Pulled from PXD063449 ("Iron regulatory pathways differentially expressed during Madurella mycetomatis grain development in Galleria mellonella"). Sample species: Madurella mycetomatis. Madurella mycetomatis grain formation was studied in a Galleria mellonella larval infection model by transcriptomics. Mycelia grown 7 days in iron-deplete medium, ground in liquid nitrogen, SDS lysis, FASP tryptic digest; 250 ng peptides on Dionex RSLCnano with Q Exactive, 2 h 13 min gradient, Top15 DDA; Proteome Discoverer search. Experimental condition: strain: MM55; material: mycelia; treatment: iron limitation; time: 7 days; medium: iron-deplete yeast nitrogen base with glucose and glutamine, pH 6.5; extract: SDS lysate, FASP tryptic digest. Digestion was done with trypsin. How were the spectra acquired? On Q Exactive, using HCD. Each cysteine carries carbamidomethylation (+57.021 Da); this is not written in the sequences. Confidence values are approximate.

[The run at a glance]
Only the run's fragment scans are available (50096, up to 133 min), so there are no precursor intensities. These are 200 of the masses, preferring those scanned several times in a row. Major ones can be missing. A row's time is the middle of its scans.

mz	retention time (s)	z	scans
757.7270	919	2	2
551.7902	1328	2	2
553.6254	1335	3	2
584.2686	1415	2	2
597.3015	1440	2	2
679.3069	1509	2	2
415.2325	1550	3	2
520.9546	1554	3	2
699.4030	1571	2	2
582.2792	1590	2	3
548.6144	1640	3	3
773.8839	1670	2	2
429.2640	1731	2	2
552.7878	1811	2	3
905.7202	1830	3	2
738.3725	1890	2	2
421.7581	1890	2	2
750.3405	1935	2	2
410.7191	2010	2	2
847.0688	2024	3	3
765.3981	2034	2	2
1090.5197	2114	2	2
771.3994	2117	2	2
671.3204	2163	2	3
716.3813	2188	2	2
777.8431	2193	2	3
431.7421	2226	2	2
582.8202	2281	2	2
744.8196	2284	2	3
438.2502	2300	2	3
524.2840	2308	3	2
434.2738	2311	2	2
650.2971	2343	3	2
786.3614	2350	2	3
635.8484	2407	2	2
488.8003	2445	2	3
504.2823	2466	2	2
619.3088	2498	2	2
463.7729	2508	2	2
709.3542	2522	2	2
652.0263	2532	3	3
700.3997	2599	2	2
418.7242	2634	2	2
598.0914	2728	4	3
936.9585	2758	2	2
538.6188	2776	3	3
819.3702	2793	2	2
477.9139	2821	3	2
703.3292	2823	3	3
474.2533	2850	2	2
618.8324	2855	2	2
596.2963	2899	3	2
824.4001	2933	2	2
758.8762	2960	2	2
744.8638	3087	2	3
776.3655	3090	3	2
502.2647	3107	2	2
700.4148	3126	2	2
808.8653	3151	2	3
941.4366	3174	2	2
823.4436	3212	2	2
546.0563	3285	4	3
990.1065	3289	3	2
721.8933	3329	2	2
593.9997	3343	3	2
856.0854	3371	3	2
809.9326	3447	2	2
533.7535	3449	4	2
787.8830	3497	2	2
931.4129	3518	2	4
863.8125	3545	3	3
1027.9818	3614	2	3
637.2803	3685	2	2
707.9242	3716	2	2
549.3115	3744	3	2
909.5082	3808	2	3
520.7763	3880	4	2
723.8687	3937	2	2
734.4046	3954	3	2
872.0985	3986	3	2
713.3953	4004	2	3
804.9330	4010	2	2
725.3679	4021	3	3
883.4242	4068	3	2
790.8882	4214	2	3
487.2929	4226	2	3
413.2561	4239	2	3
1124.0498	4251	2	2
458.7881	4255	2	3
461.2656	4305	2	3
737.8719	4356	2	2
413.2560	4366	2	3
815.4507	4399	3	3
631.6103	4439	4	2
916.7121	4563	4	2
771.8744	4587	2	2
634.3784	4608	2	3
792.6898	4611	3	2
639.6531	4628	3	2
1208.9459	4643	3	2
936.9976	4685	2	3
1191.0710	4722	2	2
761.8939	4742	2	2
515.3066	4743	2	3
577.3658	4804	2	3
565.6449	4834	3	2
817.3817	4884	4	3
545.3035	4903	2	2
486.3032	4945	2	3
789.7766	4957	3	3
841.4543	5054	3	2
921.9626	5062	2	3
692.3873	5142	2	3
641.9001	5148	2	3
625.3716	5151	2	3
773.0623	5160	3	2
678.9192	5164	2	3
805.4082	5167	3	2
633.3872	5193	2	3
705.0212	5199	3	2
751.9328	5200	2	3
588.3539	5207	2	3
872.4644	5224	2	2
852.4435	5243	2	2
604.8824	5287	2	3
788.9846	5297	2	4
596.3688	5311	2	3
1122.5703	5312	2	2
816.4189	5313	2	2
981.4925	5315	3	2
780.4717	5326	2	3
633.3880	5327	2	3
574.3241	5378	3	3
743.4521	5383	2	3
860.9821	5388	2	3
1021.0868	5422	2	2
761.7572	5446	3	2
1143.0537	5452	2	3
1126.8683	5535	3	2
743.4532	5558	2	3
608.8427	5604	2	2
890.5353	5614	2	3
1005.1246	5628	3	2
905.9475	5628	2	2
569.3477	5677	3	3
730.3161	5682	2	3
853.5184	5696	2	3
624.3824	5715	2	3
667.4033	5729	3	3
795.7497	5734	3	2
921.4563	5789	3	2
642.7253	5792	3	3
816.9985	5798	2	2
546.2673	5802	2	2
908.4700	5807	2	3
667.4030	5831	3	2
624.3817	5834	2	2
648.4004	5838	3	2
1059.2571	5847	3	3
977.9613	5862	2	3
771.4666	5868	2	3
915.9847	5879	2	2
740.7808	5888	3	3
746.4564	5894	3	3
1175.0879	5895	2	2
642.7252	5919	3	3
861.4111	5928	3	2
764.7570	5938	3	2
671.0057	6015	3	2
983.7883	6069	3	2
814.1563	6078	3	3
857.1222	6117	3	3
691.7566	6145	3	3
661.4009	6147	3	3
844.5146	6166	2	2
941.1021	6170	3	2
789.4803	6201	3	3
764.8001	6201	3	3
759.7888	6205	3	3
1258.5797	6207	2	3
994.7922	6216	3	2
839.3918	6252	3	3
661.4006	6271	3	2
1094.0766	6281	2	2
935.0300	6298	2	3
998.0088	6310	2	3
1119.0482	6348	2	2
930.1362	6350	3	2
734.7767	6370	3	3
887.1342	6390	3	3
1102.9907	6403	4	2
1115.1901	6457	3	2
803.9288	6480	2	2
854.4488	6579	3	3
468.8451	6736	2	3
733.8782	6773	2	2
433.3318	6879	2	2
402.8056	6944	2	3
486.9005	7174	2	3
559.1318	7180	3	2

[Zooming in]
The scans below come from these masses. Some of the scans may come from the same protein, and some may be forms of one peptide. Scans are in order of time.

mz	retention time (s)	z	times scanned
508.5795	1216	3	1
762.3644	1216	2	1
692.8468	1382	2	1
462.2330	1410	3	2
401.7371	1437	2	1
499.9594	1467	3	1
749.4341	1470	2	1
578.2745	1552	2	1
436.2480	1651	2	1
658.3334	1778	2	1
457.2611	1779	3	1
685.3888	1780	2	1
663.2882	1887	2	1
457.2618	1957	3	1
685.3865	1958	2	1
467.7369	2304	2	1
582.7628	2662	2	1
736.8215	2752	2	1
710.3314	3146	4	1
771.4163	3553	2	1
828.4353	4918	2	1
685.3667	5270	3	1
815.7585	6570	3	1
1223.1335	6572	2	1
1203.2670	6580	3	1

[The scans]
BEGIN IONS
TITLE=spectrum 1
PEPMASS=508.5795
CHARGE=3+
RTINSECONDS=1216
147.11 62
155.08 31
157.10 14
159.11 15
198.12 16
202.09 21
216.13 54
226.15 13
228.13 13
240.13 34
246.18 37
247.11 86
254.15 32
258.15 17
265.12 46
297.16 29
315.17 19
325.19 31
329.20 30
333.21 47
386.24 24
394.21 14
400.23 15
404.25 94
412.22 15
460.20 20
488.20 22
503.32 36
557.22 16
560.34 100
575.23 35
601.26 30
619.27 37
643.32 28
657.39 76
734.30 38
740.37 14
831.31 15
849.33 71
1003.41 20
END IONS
Candidate: EYSKEDDPGVASVK
Reliability: firm
Not ruled out: none found
Protein: Transaldolase (MMYC01_207653, A0A175VW03)
Fragment assignments:
| m/z | ion |
|---|---|
| 147.11 | y(1) |
| 246.18 | y(2) |
| 333.21 | y(3) |
| 404.25 | y(4) |
| 503.32 | y(5) |
| 560.34 | y(6) |
| 657.39 | y(7) |
| 329.20 | y(7)++ |
| 386.24 | y(4)-H2O |
| 619.27 | b(5)-H2O |
| 734.30 | b(6)-H2O |
| 849.33 | b(7)-H2O |
| 1003.41 | b(9)-H2O |
| 265.12 | a(2) |
| 155.08 | int. PG |
| 157.10 | int. GV |
| 198.12 | int. SK-H2O |
| 216.13 | int. SK |
| 228.13 | int. GVA |
| 240.13 | int. KE-H2O |
| 254.15 | int. PGV |
| 258.15 | int. KE |
| 315.17 | int. GVAS |
| 325.19 | int. PGVA |
| 412.22 | int. PGVAS |
| 460.20 | int. SKED |
| 488.20 | int. KEDD |

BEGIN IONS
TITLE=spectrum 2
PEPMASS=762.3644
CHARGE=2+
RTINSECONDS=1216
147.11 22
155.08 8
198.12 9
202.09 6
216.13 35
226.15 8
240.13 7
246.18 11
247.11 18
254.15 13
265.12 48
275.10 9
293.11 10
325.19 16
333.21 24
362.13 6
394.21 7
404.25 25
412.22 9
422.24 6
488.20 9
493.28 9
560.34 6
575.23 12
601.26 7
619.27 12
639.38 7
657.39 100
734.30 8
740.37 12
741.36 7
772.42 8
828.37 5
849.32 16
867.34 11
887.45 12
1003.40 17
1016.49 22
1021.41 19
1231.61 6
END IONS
Same neutral mass as scan 1, in a different charge state and at about the same time. Shared peaks include that scan's y(1), y(2), y(3), y(4), y(6) and y(7).
Candidate: EYSKEDDPGVASVK
Reliability: firm
Not ruled out: none found
Protein: Transaldolase (MMYC01_207653, A0A175VW03)
Fragment assignments:
| m/z | ion |
|---|---|
| 147.11 | y(1) |
| 246.18 | y(2) |
| 333.21 | y(3) |
| 404.25 | y(4) |
| 560.34 | y(6) |
| 657.39 | y(7) |
| 772.42 | y(8) |
| 887.45 | y(9) |
| 1016.49 | y(10) |
| 1231.61 | y(12) |
| 293.11 | b(2) |
| 867.34 | b(7) |
| 1021.41 | b(9) |
| 639.38 | y(7)-H2O |
| 275.10 | b(2)-H2O |
| 362.13 | b(3)-H2O |
| 619.27 | b(5)-H2O |
| 734.30 | b(6)-H2O |
| 849.32 | b(7)-H2O |
| 1003.40 | b(9)-H2O |
| 265.12 | a(2) |
| 155.08 | int. PG |
| 198.12 | int. SK-H2O |
| 216.13 | int. SK |
| 254.15 | int. PGV |
| 325.19 | int. PGVA |
| 412.22 | int. PGVAS |
| 488.20 | int. KEDD |

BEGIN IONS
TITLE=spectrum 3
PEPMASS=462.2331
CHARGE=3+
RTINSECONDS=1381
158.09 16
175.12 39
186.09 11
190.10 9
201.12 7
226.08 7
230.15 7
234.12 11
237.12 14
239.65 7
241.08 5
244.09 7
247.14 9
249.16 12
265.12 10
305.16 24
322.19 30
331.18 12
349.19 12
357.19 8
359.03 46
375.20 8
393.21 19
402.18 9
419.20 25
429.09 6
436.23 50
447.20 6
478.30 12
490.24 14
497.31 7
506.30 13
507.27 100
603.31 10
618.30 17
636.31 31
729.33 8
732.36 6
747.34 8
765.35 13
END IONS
Candidate: KTYINEEANFR
Reliability: firm
Not ruled out: none found
Protein: Transaldolase (MMYC01_207653, A0A175VW03)
Fragment assignments:
| m/z | ion |
|---|---|
| 175.12 | y(1) |
| 322.19 | y(2) |
| 436.23 | y(3) |
| 507.27 | y(4) |
| 636.31 | y(5) |
| 765.35 | y(6) |
| 230.15 | b(2) |
| 393.21 | b(3) |
| 506.30 | b(4) |
| 158.09 | y(1)-NH3 |
| 305.16 | y(2)-NH3 |
| 419.20 | y(3)-NH3 |
| 490.24 | y(4)-NH3 |
| 618.30 | y(5)-H2O |
| 747.34 | y(6)-H2O |
| 603.31 | b(5)-NH3 |
| 732.36 | b(6)-NH3 |
| 478.30 | a(4) |
| 186.09 | int. AN |
| 226.08 | int. NE-H2O |
| 237.12 | int. TY-CO |
| 244.09 | int. NE |
| 265.12 | int. TY |

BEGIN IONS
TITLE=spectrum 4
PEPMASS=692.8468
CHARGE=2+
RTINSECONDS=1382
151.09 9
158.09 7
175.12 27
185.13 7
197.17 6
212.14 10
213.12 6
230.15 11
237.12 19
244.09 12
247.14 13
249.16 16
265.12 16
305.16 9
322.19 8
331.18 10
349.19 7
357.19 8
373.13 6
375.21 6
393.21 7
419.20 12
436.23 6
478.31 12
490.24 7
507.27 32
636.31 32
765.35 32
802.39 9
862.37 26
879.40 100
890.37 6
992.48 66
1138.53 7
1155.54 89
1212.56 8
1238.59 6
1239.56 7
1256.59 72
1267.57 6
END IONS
The same neutral mass as scan 3, in a different charge state and at about the same time. Recurring here: scan 3's b(2), b(3), y(1), y(2), y(3), y(4), y(5) and y(6).
Candidate: KTYINEEANFR
Reliability: firm
Not ruled out: none found
Protein: Transaldolase (MMYC01_207653, A0A175VW03)
Fragment assignments:
| m/z | ion |
|---|---|
| 175.12 | y(1) |
| 322.19 | y(2) |
| 436.23 | y(3) |
| 507.27 | y(4) |
| 636.31 | y(5) |
| 765.35 | y(6) |
| 879.40 | y(7) |
| 992.48 | y(8) |
| 1155.54 | y(9) |
| 1256.59 | y(10) |
| 230.15 | b(2) |
| 393.21 | b(3) |
| 158.09 | y(1)-NH3 |
| 305.16 | y(2)-NH3 |
| 419.20 | y(3)-NH3 |
| 490.24 | y(4)-NH3 |
| 862.37 | y(7)-NH3 |
| 1238.59 | y(10)-H2O |
| 1239.56 | y(10)-NH3 |
| 212.14 | b(2)-H2O |
| 213.12 | b(2)-NH3 |
| 375.21 | b(3)-H2O |
| 237.12 | int. TY-CO |
| 244.09 | int. NE |
| 265.12 | int. TY |
| 373.13 | int. NEE |

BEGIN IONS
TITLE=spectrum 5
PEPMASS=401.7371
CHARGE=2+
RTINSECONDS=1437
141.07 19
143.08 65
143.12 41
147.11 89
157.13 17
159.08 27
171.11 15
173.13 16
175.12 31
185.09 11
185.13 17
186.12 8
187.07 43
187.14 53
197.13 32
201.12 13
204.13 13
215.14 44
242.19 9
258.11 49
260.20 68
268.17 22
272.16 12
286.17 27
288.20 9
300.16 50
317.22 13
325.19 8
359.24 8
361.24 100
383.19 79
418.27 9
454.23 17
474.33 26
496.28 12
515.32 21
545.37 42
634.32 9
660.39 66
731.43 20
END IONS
Candidate: AADAITLK
Reliability: firm
Not ruled out: none found
Protein: Transaldolase (MMYC01_207653, A0A175VW03)
Fragment assignments:
| m/z | ion |
|---|---|
| 147.11 | y(1) |
| 260.20 | y(2) |
| 361.24 | y(3) |
| 474.33 | y(4) |
| 545.37 | y(5) |
| 660.39 | y(6) |
| 731.43 | y(7) |
| 143.08 | b(2) |
| 258.11 | b(3) |
| 242.19 | y(2)-H2O |
| 157.13 | int. AI-CO |
| 159.08 | int. AD-CO |
| 185.13 | int. AI |
| 187.07 | int. AD |
| 187.14 | int. IT-CO |
| 197.13 | int. IT-H2O |
| 215.14 | int. IT |
| 268.17 | int. AIT-H2O |
| 286.17 | int. AIT |
| 300.16 | int. DAI |

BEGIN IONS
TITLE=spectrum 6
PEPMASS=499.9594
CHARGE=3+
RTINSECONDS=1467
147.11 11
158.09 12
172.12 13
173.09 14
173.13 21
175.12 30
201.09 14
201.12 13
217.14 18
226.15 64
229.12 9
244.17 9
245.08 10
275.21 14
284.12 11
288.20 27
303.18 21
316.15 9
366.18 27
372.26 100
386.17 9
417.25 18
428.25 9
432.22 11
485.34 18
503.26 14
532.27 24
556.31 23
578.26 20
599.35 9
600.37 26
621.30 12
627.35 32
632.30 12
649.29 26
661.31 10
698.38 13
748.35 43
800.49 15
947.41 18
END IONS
Candidate: KLDAAGAASLDIPKK
Reliability: firm
Not ruled out: none found
Protein: Transaldolase (MMYC01_207653, A0A175VW03)
Fragment assignments:
| m/z | ion |
|---|---|
| 147.11 | y(1) |
| 275.21 | y(2) |
| 372.26 | y(3) |
| 485.34 | y(4) |
| 600.37 | y(5) |
| 800.49 | y(7) |
| 428.25 | b(4) |
| 556.31 | b(6) |
| 627.35 | b(7) |
| 698.38 | b(8) |
| 599.35 | a(7) |
| 316.15 | int. SLD |

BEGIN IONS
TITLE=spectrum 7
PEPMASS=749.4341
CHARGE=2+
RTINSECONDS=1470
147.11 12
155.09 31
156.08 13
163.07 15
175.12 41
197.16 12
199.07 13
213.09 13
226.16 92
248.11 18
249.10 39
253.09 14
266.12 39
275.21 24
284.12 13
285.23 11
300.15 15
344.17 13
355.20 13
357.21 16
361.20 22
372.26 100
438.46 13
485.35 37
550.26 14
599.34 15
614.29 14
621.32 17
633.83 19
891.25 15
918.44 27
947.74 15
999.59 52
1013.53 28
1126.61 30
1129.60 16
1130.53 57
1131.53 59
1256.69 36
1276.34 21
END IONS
Same neutral mass as scan 6, at another charge and at about the same time. The peaks in common include scan 6's y(1), y(2), y(3) and y(4).
Candidate: KLDAAGAASLDIPKK
Reliability: firm
Not ruled out: none found
Protein: Transaldolase (MMYC01_207653, A0A175VW03)
Fragment assignments:
| m/z | ion |
|---|---|
| 147.11 | y(1) |
| 275.21 | y(2) |
| 372.26 | y(3) |
| 485.35 | y(4) |
| 999.59 | y(10) |
| 1256.69 | y(13) |
| 357.21 | b(3) |
| 1013.53 | b(11) |
| 1126.61 | b(12) |
| 300.15 | int. LDA |

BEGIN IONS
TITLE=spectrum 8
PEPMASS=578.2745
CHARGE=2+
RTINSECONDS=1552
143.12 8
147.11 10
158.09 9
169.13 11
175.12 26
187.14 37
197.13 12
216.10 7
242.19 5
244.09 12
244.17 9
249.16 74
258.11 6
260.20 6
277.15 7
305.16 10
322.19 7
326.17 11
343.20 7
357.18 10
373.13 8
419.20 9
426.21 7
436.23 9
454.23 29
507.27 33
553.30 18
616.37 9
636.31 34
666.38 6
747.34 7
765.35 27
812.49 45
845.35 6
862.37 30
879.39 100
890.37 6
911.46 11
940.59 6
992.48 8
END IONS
Against scan 3, this peptide measures about 229.14 Da lighter. Shared peaks include scan 3's y(1), y(2), y(3), y(4), y(5) and y(6). Shifted by that mass: that scan's b(4) to 277.15 (b(2) here).
Candidate: YINEEANFR
Reliability: firm
Not ruled out: none found
Protein: Transaldolase (MMYC01_207653, A0A175VW03)
Fragment assignments:
| m/z | ion |
|---|---|
| 175.12 | y(1) |
| 322.19 | y(2) |
| 436.23 | y(3) |
| 507.27 | y(4) |
| 636.31 | y(5) |
| 765.35 | y(6) |
| 879.39 | y(7) |
| 992.48 | y(8) |
| 277.15 | b(2) |
| 158.09 | y(1)-NH3 |
| 305.16 | y(2)-NH3 |
| 419.20 | y(3)-NH3 |
| 747.34 | y(6)-H2O |
| 862.37 | y(7)-NH3 |
| 249.16 | a(2) |
| 216.10 | int. NE-CO |
| 244.09 | int. NE |
| 357.18 | int. INE |
| 373.13 | int. NEE |

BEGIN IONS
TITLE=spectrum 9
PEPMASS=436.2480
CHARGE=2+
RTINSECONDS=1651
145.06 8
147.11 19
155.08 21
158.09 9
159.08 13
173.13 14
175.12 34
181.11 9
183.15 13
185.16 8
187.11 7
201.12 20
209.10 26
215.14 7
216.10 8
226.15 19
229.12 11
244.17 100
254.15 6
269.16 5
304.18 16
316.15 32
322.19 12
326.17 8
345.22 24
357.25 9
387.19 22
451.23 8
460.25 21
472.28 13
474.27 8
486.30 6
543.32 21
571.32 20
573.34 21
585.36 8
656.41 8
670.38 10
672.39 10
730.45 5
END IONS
Candidate: GAASLDIPK
Reliability: firm
Not ruled out: none found
Protein: Transaldolase (MMYC01_207653, A0A175VW03)
Fragment assignments:
| m/z | ion |
|---|---|
| 147.11 | y(1) |
| 244.17 | y(2) |
| 357.25 | y(3) |
| 472.28 | y(4) |
| 585.36 | y(5) |
| 672.39 | y(6) |
| 226.15 | y(2)-H2O |
| 316.15 | int. SLD |
| 326.17 | int. DIP |
| 387.19 | int. ASLD |

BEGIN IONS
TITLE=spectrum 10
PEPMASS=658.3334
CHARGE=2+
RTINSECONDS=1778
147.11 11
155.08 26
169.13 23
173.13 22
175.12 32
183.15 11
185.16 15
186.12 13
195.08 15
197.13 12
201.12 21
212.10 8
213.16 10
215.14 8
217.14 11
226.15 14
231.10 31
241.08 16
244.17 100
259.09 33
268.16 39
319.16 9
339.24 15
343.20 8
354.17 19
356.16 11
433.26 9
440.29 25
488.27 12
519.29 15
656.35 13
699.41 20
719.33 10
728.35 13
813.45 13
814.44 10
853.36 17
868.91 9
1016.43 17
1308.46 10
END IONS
Candidate: EELMNSTAPVPK
Reliability: firm
Not ruled out: none found
Protein: Transaldolase (MMYC01_207653, A0A175VW03)
Fragment assignments:
| m/z | ion |
|---|---|
| 147.11 | y(1) |
| 244.17 | y(2) |
| 440.29 | y(4) |
| 699.41 | y(7) |
| 813.45 | y(8) |
| 259.09 | b(2) |
| 226.15 | y(2)-H2O |
| 241.08 | b(2)-H2O |
| 354.17 | b(3)-H2O |
| 231.10 | a(2) |
| 268.16 | int. APV |

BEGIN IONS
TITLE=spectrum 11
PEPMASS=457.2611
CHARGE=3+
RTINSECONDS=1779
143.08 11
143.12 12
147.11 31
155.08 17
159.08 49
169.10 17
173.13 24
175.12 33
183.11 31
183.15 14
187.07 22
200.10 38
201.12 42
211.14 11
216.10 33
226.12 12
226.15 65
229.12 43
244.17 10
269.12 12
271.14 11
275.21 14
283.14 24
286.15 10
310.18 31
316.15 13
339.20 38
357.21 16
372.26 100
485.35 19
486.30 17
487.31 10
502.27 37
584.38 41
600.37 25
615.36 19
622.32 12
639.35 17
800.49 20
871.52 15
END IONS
Compared with scan 7, the neutral mass is about 128.09 Da lighter. Shared peaks include scan 7's y(1), y(2), y(3) and y(4). Moved by the same mass: that scan's b(3) to 229.12 (b(2) here).
Candidate: LDAAGAASLDIPKK
Reliability: firm
Not ruled out: none found
Protein: Transaldolase (MMYC01_207653, A0A175VW03)
Fragment assignments:
| m/z | ion |
|---|---|
| 147.11 | y(1) |
| 275.21 | y(2) |
| 372.26 | y(3) |
| 485.35 | y(4) |
| 600.37 | y(5) |
| 800.49 | y(7) |
| 871.52 | y(8) |
| 229.12 | b(2) |
| 201.12 | a(2) |
| 200.10 | int. AAG |
| 271.14 | int. AAGA |
| 316.15 | int. SLD |

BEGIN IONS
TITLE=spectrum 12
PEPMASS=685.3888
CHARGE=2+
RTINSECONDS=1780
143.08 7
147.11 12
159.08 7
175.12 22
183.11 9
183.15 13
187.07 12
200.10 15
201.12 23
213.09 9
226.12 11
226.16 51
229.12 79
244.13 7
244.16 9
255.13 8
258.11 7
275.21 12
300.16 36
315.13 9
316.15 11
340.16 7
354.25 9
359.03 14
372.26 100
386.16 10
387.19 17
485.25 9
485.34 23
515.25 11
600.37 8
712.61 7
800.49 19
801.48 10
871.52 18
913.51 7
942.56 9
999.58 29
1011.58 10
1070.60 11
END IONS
The same neutral mass as scan 11, in a different charge state and at about the same time. Recurring here: that scan's b(2), y(1), y(2), y(3), y(4), y(5), y(7) and y(8).
Candidate: LDAAGAASLDIPKK
Reliability: firm
Not ruled out: none found
Protein: Transaldolase (MMYC01_207653, A0A175VW03)
Fragment assignments:
| m/z | ion |
|---|---|
| 147.11 | y(1) |
| 275.21 | y(2) |
| 372.26 | y(3) |
| 485.34 | y(4) |
| 600.37 | y(5) |
| 800.49 | y(7) |
| 871.52 | y(8) |
| 942.56 | y(9) |
| 999.58 | y(10) |
| 229.12 | b(2) |
| 300.16 | b(3) |
| 354.25 | y(3)-H2O |
| 201.12 | a(2) |
| 143.08 | int. AA |
| 159.08 | int. AS |
| 187.07 | int. DA |
| 200.10 | int. AAG |
| 226.16 | int. PK |
| 258.11 | int. DAA |
| 315.13 | int. DAAG |
| 316.15 | int. SLD |
| 387.19 | int. ASLD |

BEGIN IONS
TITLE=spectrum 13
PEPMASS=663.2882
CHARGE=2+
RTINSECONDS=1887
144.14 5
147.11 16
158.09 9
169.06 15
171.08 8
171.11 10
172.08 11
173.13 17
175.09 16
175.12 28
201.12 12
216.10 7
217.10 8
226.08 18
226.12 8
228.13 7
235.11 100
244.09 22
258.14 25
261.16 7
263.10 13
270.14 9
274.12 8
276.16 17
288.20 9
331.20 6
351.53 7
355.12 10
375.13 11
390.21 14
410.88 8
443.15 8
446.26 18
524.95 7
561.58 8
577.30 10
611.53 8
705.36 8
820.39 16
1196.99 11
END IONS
Candidate: DFNEDQMAVEK
Reliability: firm
Not ruled out: none found
Protein: Transaldolase (MMYC01_207653, A0A175VW03)
Fragment assignments:
| m/z | ion |
|---|---|
| 147.11 | y(1) |
| 276.16 | y(2) |
| 446.26 | y(4) |
| 577.30 | y(5) |
| 705.36 | y(6) |
| 820.39 | y(7) |
| 263.10 | b(2) |
| 258.14 | y(2)-H2O |
| 235.11 | a(2) |
| 171.11 | int. AV |
| 216.10 | int. NE-CO |
| 226.08 | int. NE-H2O |
| 244.09 | int. NE |
| 375.13 | int. DQM |

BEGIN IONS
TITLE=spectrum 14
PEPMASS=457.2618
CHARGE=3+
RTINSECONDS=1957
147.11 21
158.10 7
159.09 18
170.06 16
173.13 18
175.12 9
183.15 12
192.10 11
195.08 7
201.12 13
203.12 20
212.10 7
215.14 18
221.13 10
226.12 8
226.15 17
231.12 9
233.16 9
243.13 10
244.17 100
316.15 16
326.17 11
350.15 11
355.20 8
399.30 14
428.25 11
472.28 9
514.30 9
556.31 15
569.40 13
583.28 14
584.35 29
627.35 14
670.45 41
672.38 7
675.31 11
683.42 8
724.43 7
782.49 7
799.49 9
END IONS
Relative to scan 6, the neutral mass is about 128.09 Da lighter. Recurring here: that scan's b(4), b(6), b(7) and y(1). Shifted by that mass: scan 6's y(3) to 244.17 (y(2) here), y(5) to 472.28 (y(4) here).
Candidate: KLDAAGAASLDIPK
Reliability: good
Not ruled out: none found
Protein: Transaldolase (MMYC01_207653, A0A175VW03)
Fragment assignments:
| m/z | ion |
|---|---|
| 147.11 | y(1) |
| 244.17 | y(2) |
| 472.28 | y(4) |
| 428.25 | b(4) |
| 556.31 | b(6) |
| 627.35 | b(7) |
| 226.15 | y(2)-H2O |
| 316.15 | int. SLD |
| 326.17 | int. DIP |

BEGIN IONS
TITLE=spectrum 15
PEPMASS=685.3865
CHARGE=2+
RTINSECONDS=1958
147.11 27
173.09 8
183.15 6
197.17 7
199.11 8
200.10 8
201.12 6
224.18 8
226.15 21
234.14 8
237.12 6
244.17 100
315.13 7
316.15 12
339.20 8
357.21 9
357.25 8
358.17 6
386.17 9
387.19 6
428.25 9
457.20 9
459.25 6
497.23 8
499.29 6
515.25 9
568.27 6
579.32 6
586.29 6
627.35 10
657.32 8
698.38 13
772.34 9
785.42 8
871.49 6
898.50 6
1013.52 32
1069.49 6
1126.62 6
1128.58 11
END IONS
Same neutral mass as scan 14, at another charge and at about the same time. Shared peaks include that scan's b(4), b(7), y(1) and y(2).
Candidate: KLDAAGAASLDIPK
Reliability: firm
Not ruled out: none found
Protein: Transaldolase (MMYC01_207653, A0A175VW03)
Fragment assignments:
| m/z | ion |
|---|---|
| 147.11 | y(1) |
| 244.17 | y(2) |
| 357.25 | y(3) |
| 871.49 | y(9) |
| 1128.58 | y(12) |
| 357.21 | b(3) |
| 428.25 | b(4) |
| 499.29 | b(5) |
| 627.35 | b(7) |
| 698.38 | b(8) |
| 785.42 | b(9) |
| 898.50 | b(10) |
| 1013.52 | b(11) |
| 1126.62 | b(12) |
| 226.15 | y(2)-H2O |
| 224.18 | b(2)-H2O |
| 339.20 | b(3)-H2O |
| 200.10 | int. AAG |
| 201.12 | int. SL |
| 315.13 | int. DAAG |
| 316.15 | int. SLD |
| 387.19 | int. ASLD |

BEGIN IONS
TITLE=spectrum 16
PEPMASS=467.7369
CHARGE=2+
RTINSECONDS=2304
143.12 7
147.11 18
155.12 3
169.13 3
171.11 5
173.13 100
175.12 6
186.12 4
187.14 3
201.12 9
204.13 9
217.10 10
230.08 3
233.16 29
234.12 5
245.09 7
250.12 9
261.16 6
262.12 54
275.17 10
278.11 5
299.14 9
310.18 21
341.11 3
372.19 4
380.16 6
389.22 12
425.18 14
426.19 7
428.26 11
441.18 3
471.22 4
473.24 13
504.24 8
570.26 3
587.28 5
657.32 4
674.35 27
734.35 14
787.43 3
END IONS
Candidate: SIFNYYK
Reliability: good
Not ruled out: none found
Protein: Transaldolase (MMYC01_207653, A0A175VW03)
Fragment assignments:
| m/z | ion |
|---|---|
| 147.11 | y(1) |
| 310.18 | y(2) |
| 473.24 | y(3) |
| 587.28 | y(4) |
| 734.35 | y(5) |
| 201.12 | b(2) |
| 570.26 | y(4)-NH3 |
| 173.13 | a(2) |
| 425.18 | int. FNY |
| 441.18 | int. NYY |

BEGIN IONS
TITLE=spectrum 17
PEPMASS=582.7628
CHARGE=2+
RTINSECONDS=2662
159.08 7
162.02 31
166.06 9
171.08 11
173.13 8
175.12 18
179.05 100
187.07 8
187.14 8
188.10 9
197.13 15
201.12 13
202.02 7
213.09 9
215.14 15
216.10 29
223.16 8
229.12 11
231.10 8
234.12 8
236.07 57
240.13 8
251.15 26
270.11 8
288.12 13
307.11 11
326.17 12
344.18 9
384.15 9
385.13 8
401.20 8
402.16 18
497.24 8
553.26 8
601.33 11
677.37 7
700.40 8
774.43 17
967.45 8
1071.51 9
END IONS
Candidate: NTGEITELAGC
Reliability: firm
Not ruled out: none found
Protein: Transaldolase (MMYC01_207653, A0A175VW03)
Fragment assignments:
| m/z | ion |
|---|---|
| 179.05 | y(1) |
| 236.07 | y(2) |
| 307.11 | y(3) |
| 216.10 | b(2) |
| 402.16 | b(4) |
| 384.15 | b(4)-H2O |
| 385.13 | b(4)-NH3 |
| 188.10 | a(2) |
| 159.08 | int. TG |
| 187.07 | int. GE |
| 187.14 | int. IT-CO |
| 197.13 | int. IT-H2O |
| 213.09 | int. TE-H2O |
| 215.14 | int. IT |
| 231.10 | int. TE |
| 270.11 | int. TGE-H2O |
| 288.12 | int. TGE |
| 326.17 | int. EIT-H2O |
| 344.18 | int. EIT |
| 401.20 | int. TGEI |

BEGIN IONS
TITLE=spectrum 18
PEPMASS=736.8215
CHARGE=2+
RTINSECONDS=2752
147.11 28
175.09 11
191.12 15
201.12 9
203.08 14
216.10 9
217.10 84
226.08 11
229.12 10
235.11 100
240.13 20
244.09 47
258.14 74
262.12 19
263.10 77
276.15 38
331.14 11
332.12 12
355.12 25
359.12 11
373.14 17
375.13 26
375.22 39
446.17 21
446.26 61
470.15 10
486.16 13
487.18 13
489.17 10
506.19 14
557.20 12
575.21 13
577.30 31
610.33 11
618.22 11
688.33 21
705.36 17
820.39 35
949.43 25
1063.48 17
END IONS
Against scan 13, this peptide measures about 147.07 Da heavier. The peaks in common include scan 13's y(1), y(2), y(4), y(5), y(6) and y(7).
Candidate: FDFNEDQMAVEK
Reliability: firm
Not ruled out: none found
Protein: Transaldolase (MMYC01_207653, A0A175VW03)
Fragment assignments:
| m/z | ion |
|---|---|
| 147.11 | y(1) |
| 276.15 | y(2) |
| 375.22 | y(3) |
| 446.26 | y(4) |
| 577.30 | y(5) |
| 705.36 | y(6) |
| 820.39 | y(7) |
| 949.43 | y(8) |
| 1063.48 | y(9) |
| 263.10 | b(2) |
| 258.14 | y(2)-H2O |
| 688.33 | y(6)-NH3 |
| 235.11 | a(2) |
| 201.12 | int. VE-CO |
| 203.08 | int. MA |
| 216.10 | int. NE-CO |
| 226.08 | int. NE-H2O |
| 229.12 | int. VE |
| 244.09 | int. NE |
| 262.12 | int. FN |
| 331.14 | int. QMA |
| 355.12 | int. EDQ-H2O |
| 359.12 | int. NED |
| 373.14 | int. EDQ |
| 375.13 | int. DQM |
| 446.17 | int. DQMA |
| 487.18 | int. NEDQ |
| 506.19 | int. DFNE |

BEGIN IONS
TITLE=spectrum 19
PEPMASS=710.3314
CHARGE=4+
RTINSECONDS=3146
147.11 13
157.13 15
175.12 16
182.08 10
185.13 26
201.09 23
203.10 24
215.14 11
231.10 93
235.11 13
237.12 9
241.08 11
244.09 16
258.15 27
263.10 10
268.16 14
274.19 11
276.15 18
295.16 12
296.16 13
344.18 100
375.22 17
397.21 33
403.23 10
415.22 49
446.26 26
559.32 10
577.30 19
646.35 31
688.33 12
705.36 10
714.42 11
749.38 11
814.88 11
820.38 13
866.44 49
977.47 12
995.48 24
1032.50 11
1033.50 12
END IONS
Compared with scan 18, this peptide measures about 1365.67 Da heavier. Shared peaks include that scan's y(1), y(2), y(3), y(4), y(5), y(6) and y(7).
Candidate: KTYINEEANFRFDFNEDQMAVEK
Reliability: good
Not ruled out: none found
Protein: Transaldolase (MMYC01_207653, A0A175VW03)
Fragment assignments:
| m/z | ion |
|---|---|
| 147.11 | y(1) |
| 276.15 | y(2) |
| 375.22 | y(3) |
| 446.26 | y(4) |
| 577.30 | y(5) |
| 705.36 | y(6) |
| 820.38 | y(7) |
| 749.38 | b(6) |
| 814.88 | b(13)++ |
| 258.15 | y(2)-H2O |
| 688.33 | y(6)-NH3 |
| 344.18 | y(6)-H2O++ |

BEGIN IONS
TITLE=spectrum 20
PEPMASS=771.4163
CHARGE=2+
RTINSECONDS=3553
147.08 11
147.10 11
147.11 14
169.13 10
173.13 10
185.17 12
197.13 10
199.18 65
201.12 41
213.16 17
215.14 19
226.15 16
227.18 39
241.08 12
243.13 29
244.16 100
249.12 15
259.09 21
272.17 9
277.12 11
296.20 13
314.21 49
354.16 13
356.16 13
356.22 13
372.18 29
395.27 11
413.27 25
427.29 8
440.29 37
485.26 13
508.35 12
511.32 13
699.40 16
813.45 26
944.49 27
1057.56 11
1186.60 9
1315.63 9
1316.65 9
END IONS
Compared with scan 10, the neutral mass is about 226.17 Da heavier. Recurring here: that scan's y(1), y(2), y(4), y(7) and y(8). Moved by the same mass: scan 10's b(2) to 485.26 (b(4) here).
Candidate: LLEELMNSTAPVPK
Reliability: firm
Not ruled out: none found
Protein: Transaldolase (MMYC01_207653, A0A175VW03)
Fragment assignments:
| m/z | ion |
|---|---|
| 147.11 | y(1) |
| 244.16 | y(2) |
| 440.29 | y(4) |
| 511.32 | y(5) |
| 699.40 | y(7) |
| 813.45 | y(8) |
| 944.49 | y(9) |
| 1057.56 | y(10) |
| 1186.60 | y(11) |
| 227.18 | b(2) |
| 356.22 | b(3) |
| 485.26 | b(4) |
| 226.15 | y(2)-H2O |
| 199.18 | a(2) |
| 169.13 | int. PV-CO |
| 197.13 | int. PV |
| 215.14 | int. LE-CO |
| 241.08 | int. EE-H2O |
| 243.13 | int. LE |
| 259.09 | int. EE |
| 354.16 | int. LEE-H2O |
| 372.18 | int. LEE |

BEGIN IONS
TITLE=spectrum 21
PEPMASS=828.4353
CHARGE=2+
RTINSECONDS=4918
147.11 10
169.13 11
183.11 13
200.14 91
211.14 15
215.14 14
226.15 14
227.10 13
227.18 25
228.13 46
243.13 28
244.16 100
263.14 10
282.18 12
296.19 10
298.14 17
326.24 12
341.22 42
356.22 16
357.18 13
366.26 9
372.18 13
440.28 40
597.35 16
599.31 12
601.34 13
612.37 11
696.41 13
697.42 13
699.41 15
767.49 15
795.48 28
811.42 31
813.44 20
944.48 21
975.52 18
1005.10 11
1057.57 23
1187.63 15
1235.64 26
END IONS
Relative to scan 20, this peptide measures about 114.04 Da heavier. Shared peaks include scan 20's y(1), y(2), y(4), y(8), y(9) and y(10). Shifted by that mass: that scan's b(2) to 341.22 (b(3) here).
Candidate: NLLEELMNSTAPVPK
Reliability: firm
Not ruled out: none found
Protein: Transaldolase (MMYC01_207653, A0A175VW03)
Fragment assignments:
| m/z | ion |
|---|---|
| 147.11 | y(1) |
| 244.16 | y(2) |
| 440.28 | y(4) |
| 612.37 | y(6) |
| 813.44 | y(8) |
| 944.48 | y(9) |
| 1057.57 | y(10) |
| 228.13 | b(2) |
| 341.22 | b(3) |
| 226.15 | y(2)-H2O |
| 200.14 | a(2) |
| 215.14 | int. LE-CO |
| 227.18 | int. LL |
| 243.13 | int. LE |
| 356.22 | int. LLE |
| 357.18 | int. STAP |

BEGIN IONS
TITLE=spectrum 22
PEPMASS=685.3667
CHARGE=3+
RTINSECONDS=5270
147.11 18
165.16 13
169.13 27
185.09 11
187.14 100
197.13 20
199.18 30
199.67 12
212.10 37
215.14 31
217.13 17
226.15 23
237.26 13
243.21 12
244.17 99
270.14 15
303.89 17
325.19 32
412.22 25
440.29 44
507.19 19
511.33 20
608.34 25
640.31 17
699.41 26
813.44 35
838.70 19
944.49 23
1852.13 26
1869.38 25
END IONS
Compared with scan 21, the neutral mass is about 398.22 Da heavier. Shared peaks include that scan's y(1), y(2), y(4), y(8) and y(9).
Candidate: TISPNLLEELMNSTAPVPK
Reliability: good
Not ruled out: none found
Protein: Transaldolase (MMYC01_207653, A0A175VW03)
Fragment assignments:
| m/z | ion |
|---|---|
| 147.11 | y(1) |
| 244.17 | y(2) |
| 440.29 | y(4) |
| 511.33 | y(5) |
| 699.41 | y(7) |
| 813.44 | y(8) |
| 944.49 | y(9) |
| 215.14 | b(2) |
| 226.15 | y(2)-H2O |
| 197.13 | b(2)-H2O |
| 608.34 | b(6)-H2O |
| 187.14 | a(2) |
| 185.09 | int. SP |
| 212.10 | int. PN |
| 325.19 | int. PNL |
| 412.22 | int. ISPN |

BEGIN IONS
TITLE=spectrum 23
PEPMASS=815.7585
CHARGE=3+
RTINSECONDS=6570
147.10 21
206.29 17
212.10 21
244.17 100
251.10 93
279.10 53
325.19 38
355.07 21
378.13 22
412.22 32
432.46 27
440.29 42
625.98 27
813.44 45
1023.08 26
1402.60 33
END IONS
Relative to scan 22, the neutral mass is about 391.18 Da heavier. The peaks in common include that scan's y(2), y(4) and y(8).
Candidate: DYLTISPNLLEELMNSTAPVPK
Reliability: tentative
Not ruled out: none found
Protein: Transaldolase (MMYC01_207653, A0A175VW03), if the peptide is right
Fragment assignments:
| m/z | ion |
|---|---|
| 244.17 | y(2) |
| 440.29 | y(4) |
| 813.44 | y(8) |
| 279.10 | b(2) |
| 251.10 | a(2) |
| 212.10 | int. PN |
| 325.19 | int. PNL |

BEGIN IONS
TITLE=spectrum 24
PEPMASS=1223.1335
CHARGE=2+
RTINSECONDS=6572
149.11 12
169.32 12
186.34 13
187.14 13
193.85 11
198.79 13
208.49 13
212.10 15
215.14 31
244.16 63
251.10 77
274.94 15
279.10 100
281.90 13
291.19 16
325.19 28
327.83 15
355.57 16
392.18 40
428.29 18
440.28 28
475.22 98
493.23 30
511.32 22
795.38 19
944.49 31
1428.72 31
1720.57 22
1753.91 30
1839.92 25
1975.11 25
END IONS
Relative to scan 22, the neutral mass is about 391.17 Da heavier. Shared peaks include scan 22's y(2), y(4), y(5) and y(9).
Candidate: DYLTISPNLLEELMNSTAPVPK
Reliability: good
Not ruled out: none found
Protein: Transaldolase (MMYC01_207653, A0A175VW03)
Fragment assignments:
| m/z | ion |
|---|---|
| 244.16 | y(2) |
| 440.28 | y(4) |
| 511.32 | y(5) |
| 944.49 | y(9) |
| 1428.72 | y(13) |
| 1839.92 | y(17) |
| 279.10 | b(2) |
| 392.18 | b(3) |
| 493.23 | b(4) |
| 475.22 | b(4)-H2O |
| 251.10 | a(2) |
| 187.14 | int. LT-CO |
| 212.10 | int. PN |
| 215.14 | int. LT |

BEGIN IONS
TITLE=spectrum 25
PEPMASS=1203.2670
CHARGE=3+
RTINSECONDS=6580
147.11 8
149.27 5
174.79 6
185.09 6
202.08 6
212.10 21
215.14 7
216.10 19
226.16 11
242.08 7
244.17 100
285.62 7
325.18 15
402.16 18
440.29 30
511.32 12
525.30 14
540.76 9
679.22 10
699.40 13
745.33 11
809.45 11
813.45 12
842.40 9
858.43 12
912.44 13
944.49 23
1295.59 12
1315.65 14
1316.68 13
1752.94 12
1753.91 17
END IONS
Candidate: NTGEITELAGCDYLTISP[Oxidation]NLLEELMNSTAPVPK selected as M+1
Reliability: fair
Not ruled out: NTGEITELAGCDYLTISPNLLEELM[Oxidation]NSTAPVPK selected as M+1 (speculative)
Protein: Transaldolase (MMYC01_207653, A0A175VW03)
Fragment assignments under the best match:
| m/z | ion |
|---|---|
| 147.11 | y(1) |
| 244.17 | y(2) |
| 440.29 | y(4) |
| 511.32 | y(5) |
| 699.40 | y(7) |
| 813.45 | y(8) |
| 944.49 | y(9) |
| 1315.65 | y(12) |
| 216.10 | b(2) |
| 402.16 | b(4) |
| 745.33 | b(7) |
| 858.43 | b(8) |
| 226.16 | y(2)-H2O |
| 202.08 | int. NS |
| 215.14 | int. IT |

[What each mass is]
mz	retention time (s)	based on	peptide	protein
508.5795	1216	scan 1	EYSKEDDPGVASVK	Transaldolase (A0A175VW03)
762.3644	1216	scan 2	EYSKEDDPGVASVK	Transaldolase (A0A175VW03)
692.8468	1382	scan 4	KTYINEEANFR	Transaldolase (A0A175VW03)
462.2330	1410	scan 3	KTYINEEANFR	Transaldolase (A0A175VW03)
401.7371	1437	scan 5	AADAITLK	Transaldolase (A0A175VW03)
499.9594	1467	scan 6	KLDAAGAASLDIPKK	Transaldolase (A0A175VW03)
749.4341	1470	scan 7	KLDAAGAASLDIPKK	Transaldolase (A0A175VW03)
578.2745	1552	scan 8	YINEEANFR	Transaldolase (A0A175VW03)
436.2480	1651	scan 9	GAASLDIPK	Transaldolase (A0A175VW03)
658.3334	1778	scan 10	EELMNSTAPVPK	Transaldolase (A0A175VW03)
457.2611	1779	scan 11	LDAAGAASLDIPKK	Transaldolase (A0A175VW03)
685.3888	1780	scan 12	LDAAGAASLDIPKK	Transaldolase (A0A175VW03)
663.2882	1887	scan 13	DFNEDQMAVEK	Transaldolase (A0A175VW03)
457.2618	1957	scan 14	KLDAAGAASLDIPK	Transaldolase (A0A175VW03)
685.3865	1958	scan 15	KLDAAGAASLDIPK	Transaldolase (A0A175VW03)
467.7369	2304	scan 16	SIFNYYK	Transaldolase (A0A175VW03)
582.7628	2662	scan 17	NTGEITELAGC	Transaldolase (A0A175VW03)
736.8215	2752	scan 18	FDFNEDQMAVEK	Transaldolase (A0A175VW03)
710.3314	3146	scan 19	KTYINEEANFRFDFNEDQMAVEK	Transaldolase (A0A175VW03)
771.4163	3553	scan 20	LLEELMNSTAPVPK	Transaldolase (A0A175VW03)
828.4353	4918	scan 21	NLLEELMNSTAPVPK	Transaldolase (A0A175VW03)
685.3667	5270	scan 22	TISPNLLEELMNSTAPVPK	Transaldolase (A0A175VW03)
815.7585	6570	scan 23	DYLTISPNLLEELMNSTAPVPK (uncertain)	Transaldolase (A0A175VW03), if the peptide is right
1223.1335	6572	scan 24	DYLTISPNLLEELMNSTAPVPK	Transaldolase (A0A175VW03)
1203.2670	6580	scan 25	NTGEITELAGCDYLTISP[Oxidation]NLLEELMNSTAPVPK selected as M+1 (site uncertain)	Transaldolase (A0A175VW03)

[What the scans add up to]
- Scans 1, 2, 3, 4, 5, 6, 7, 8, 9, 10, 11, 12, 13, 14, 15, 16, 17, 18, 19, 20, 21, 22, 24 and 25: 19 peptides of Transaldolase (MMYC01_207653, A0A175VW03). These scans cover residues 198-218, 233-302 and 311-318 of its 326 residues. Scan 23 may belong here too.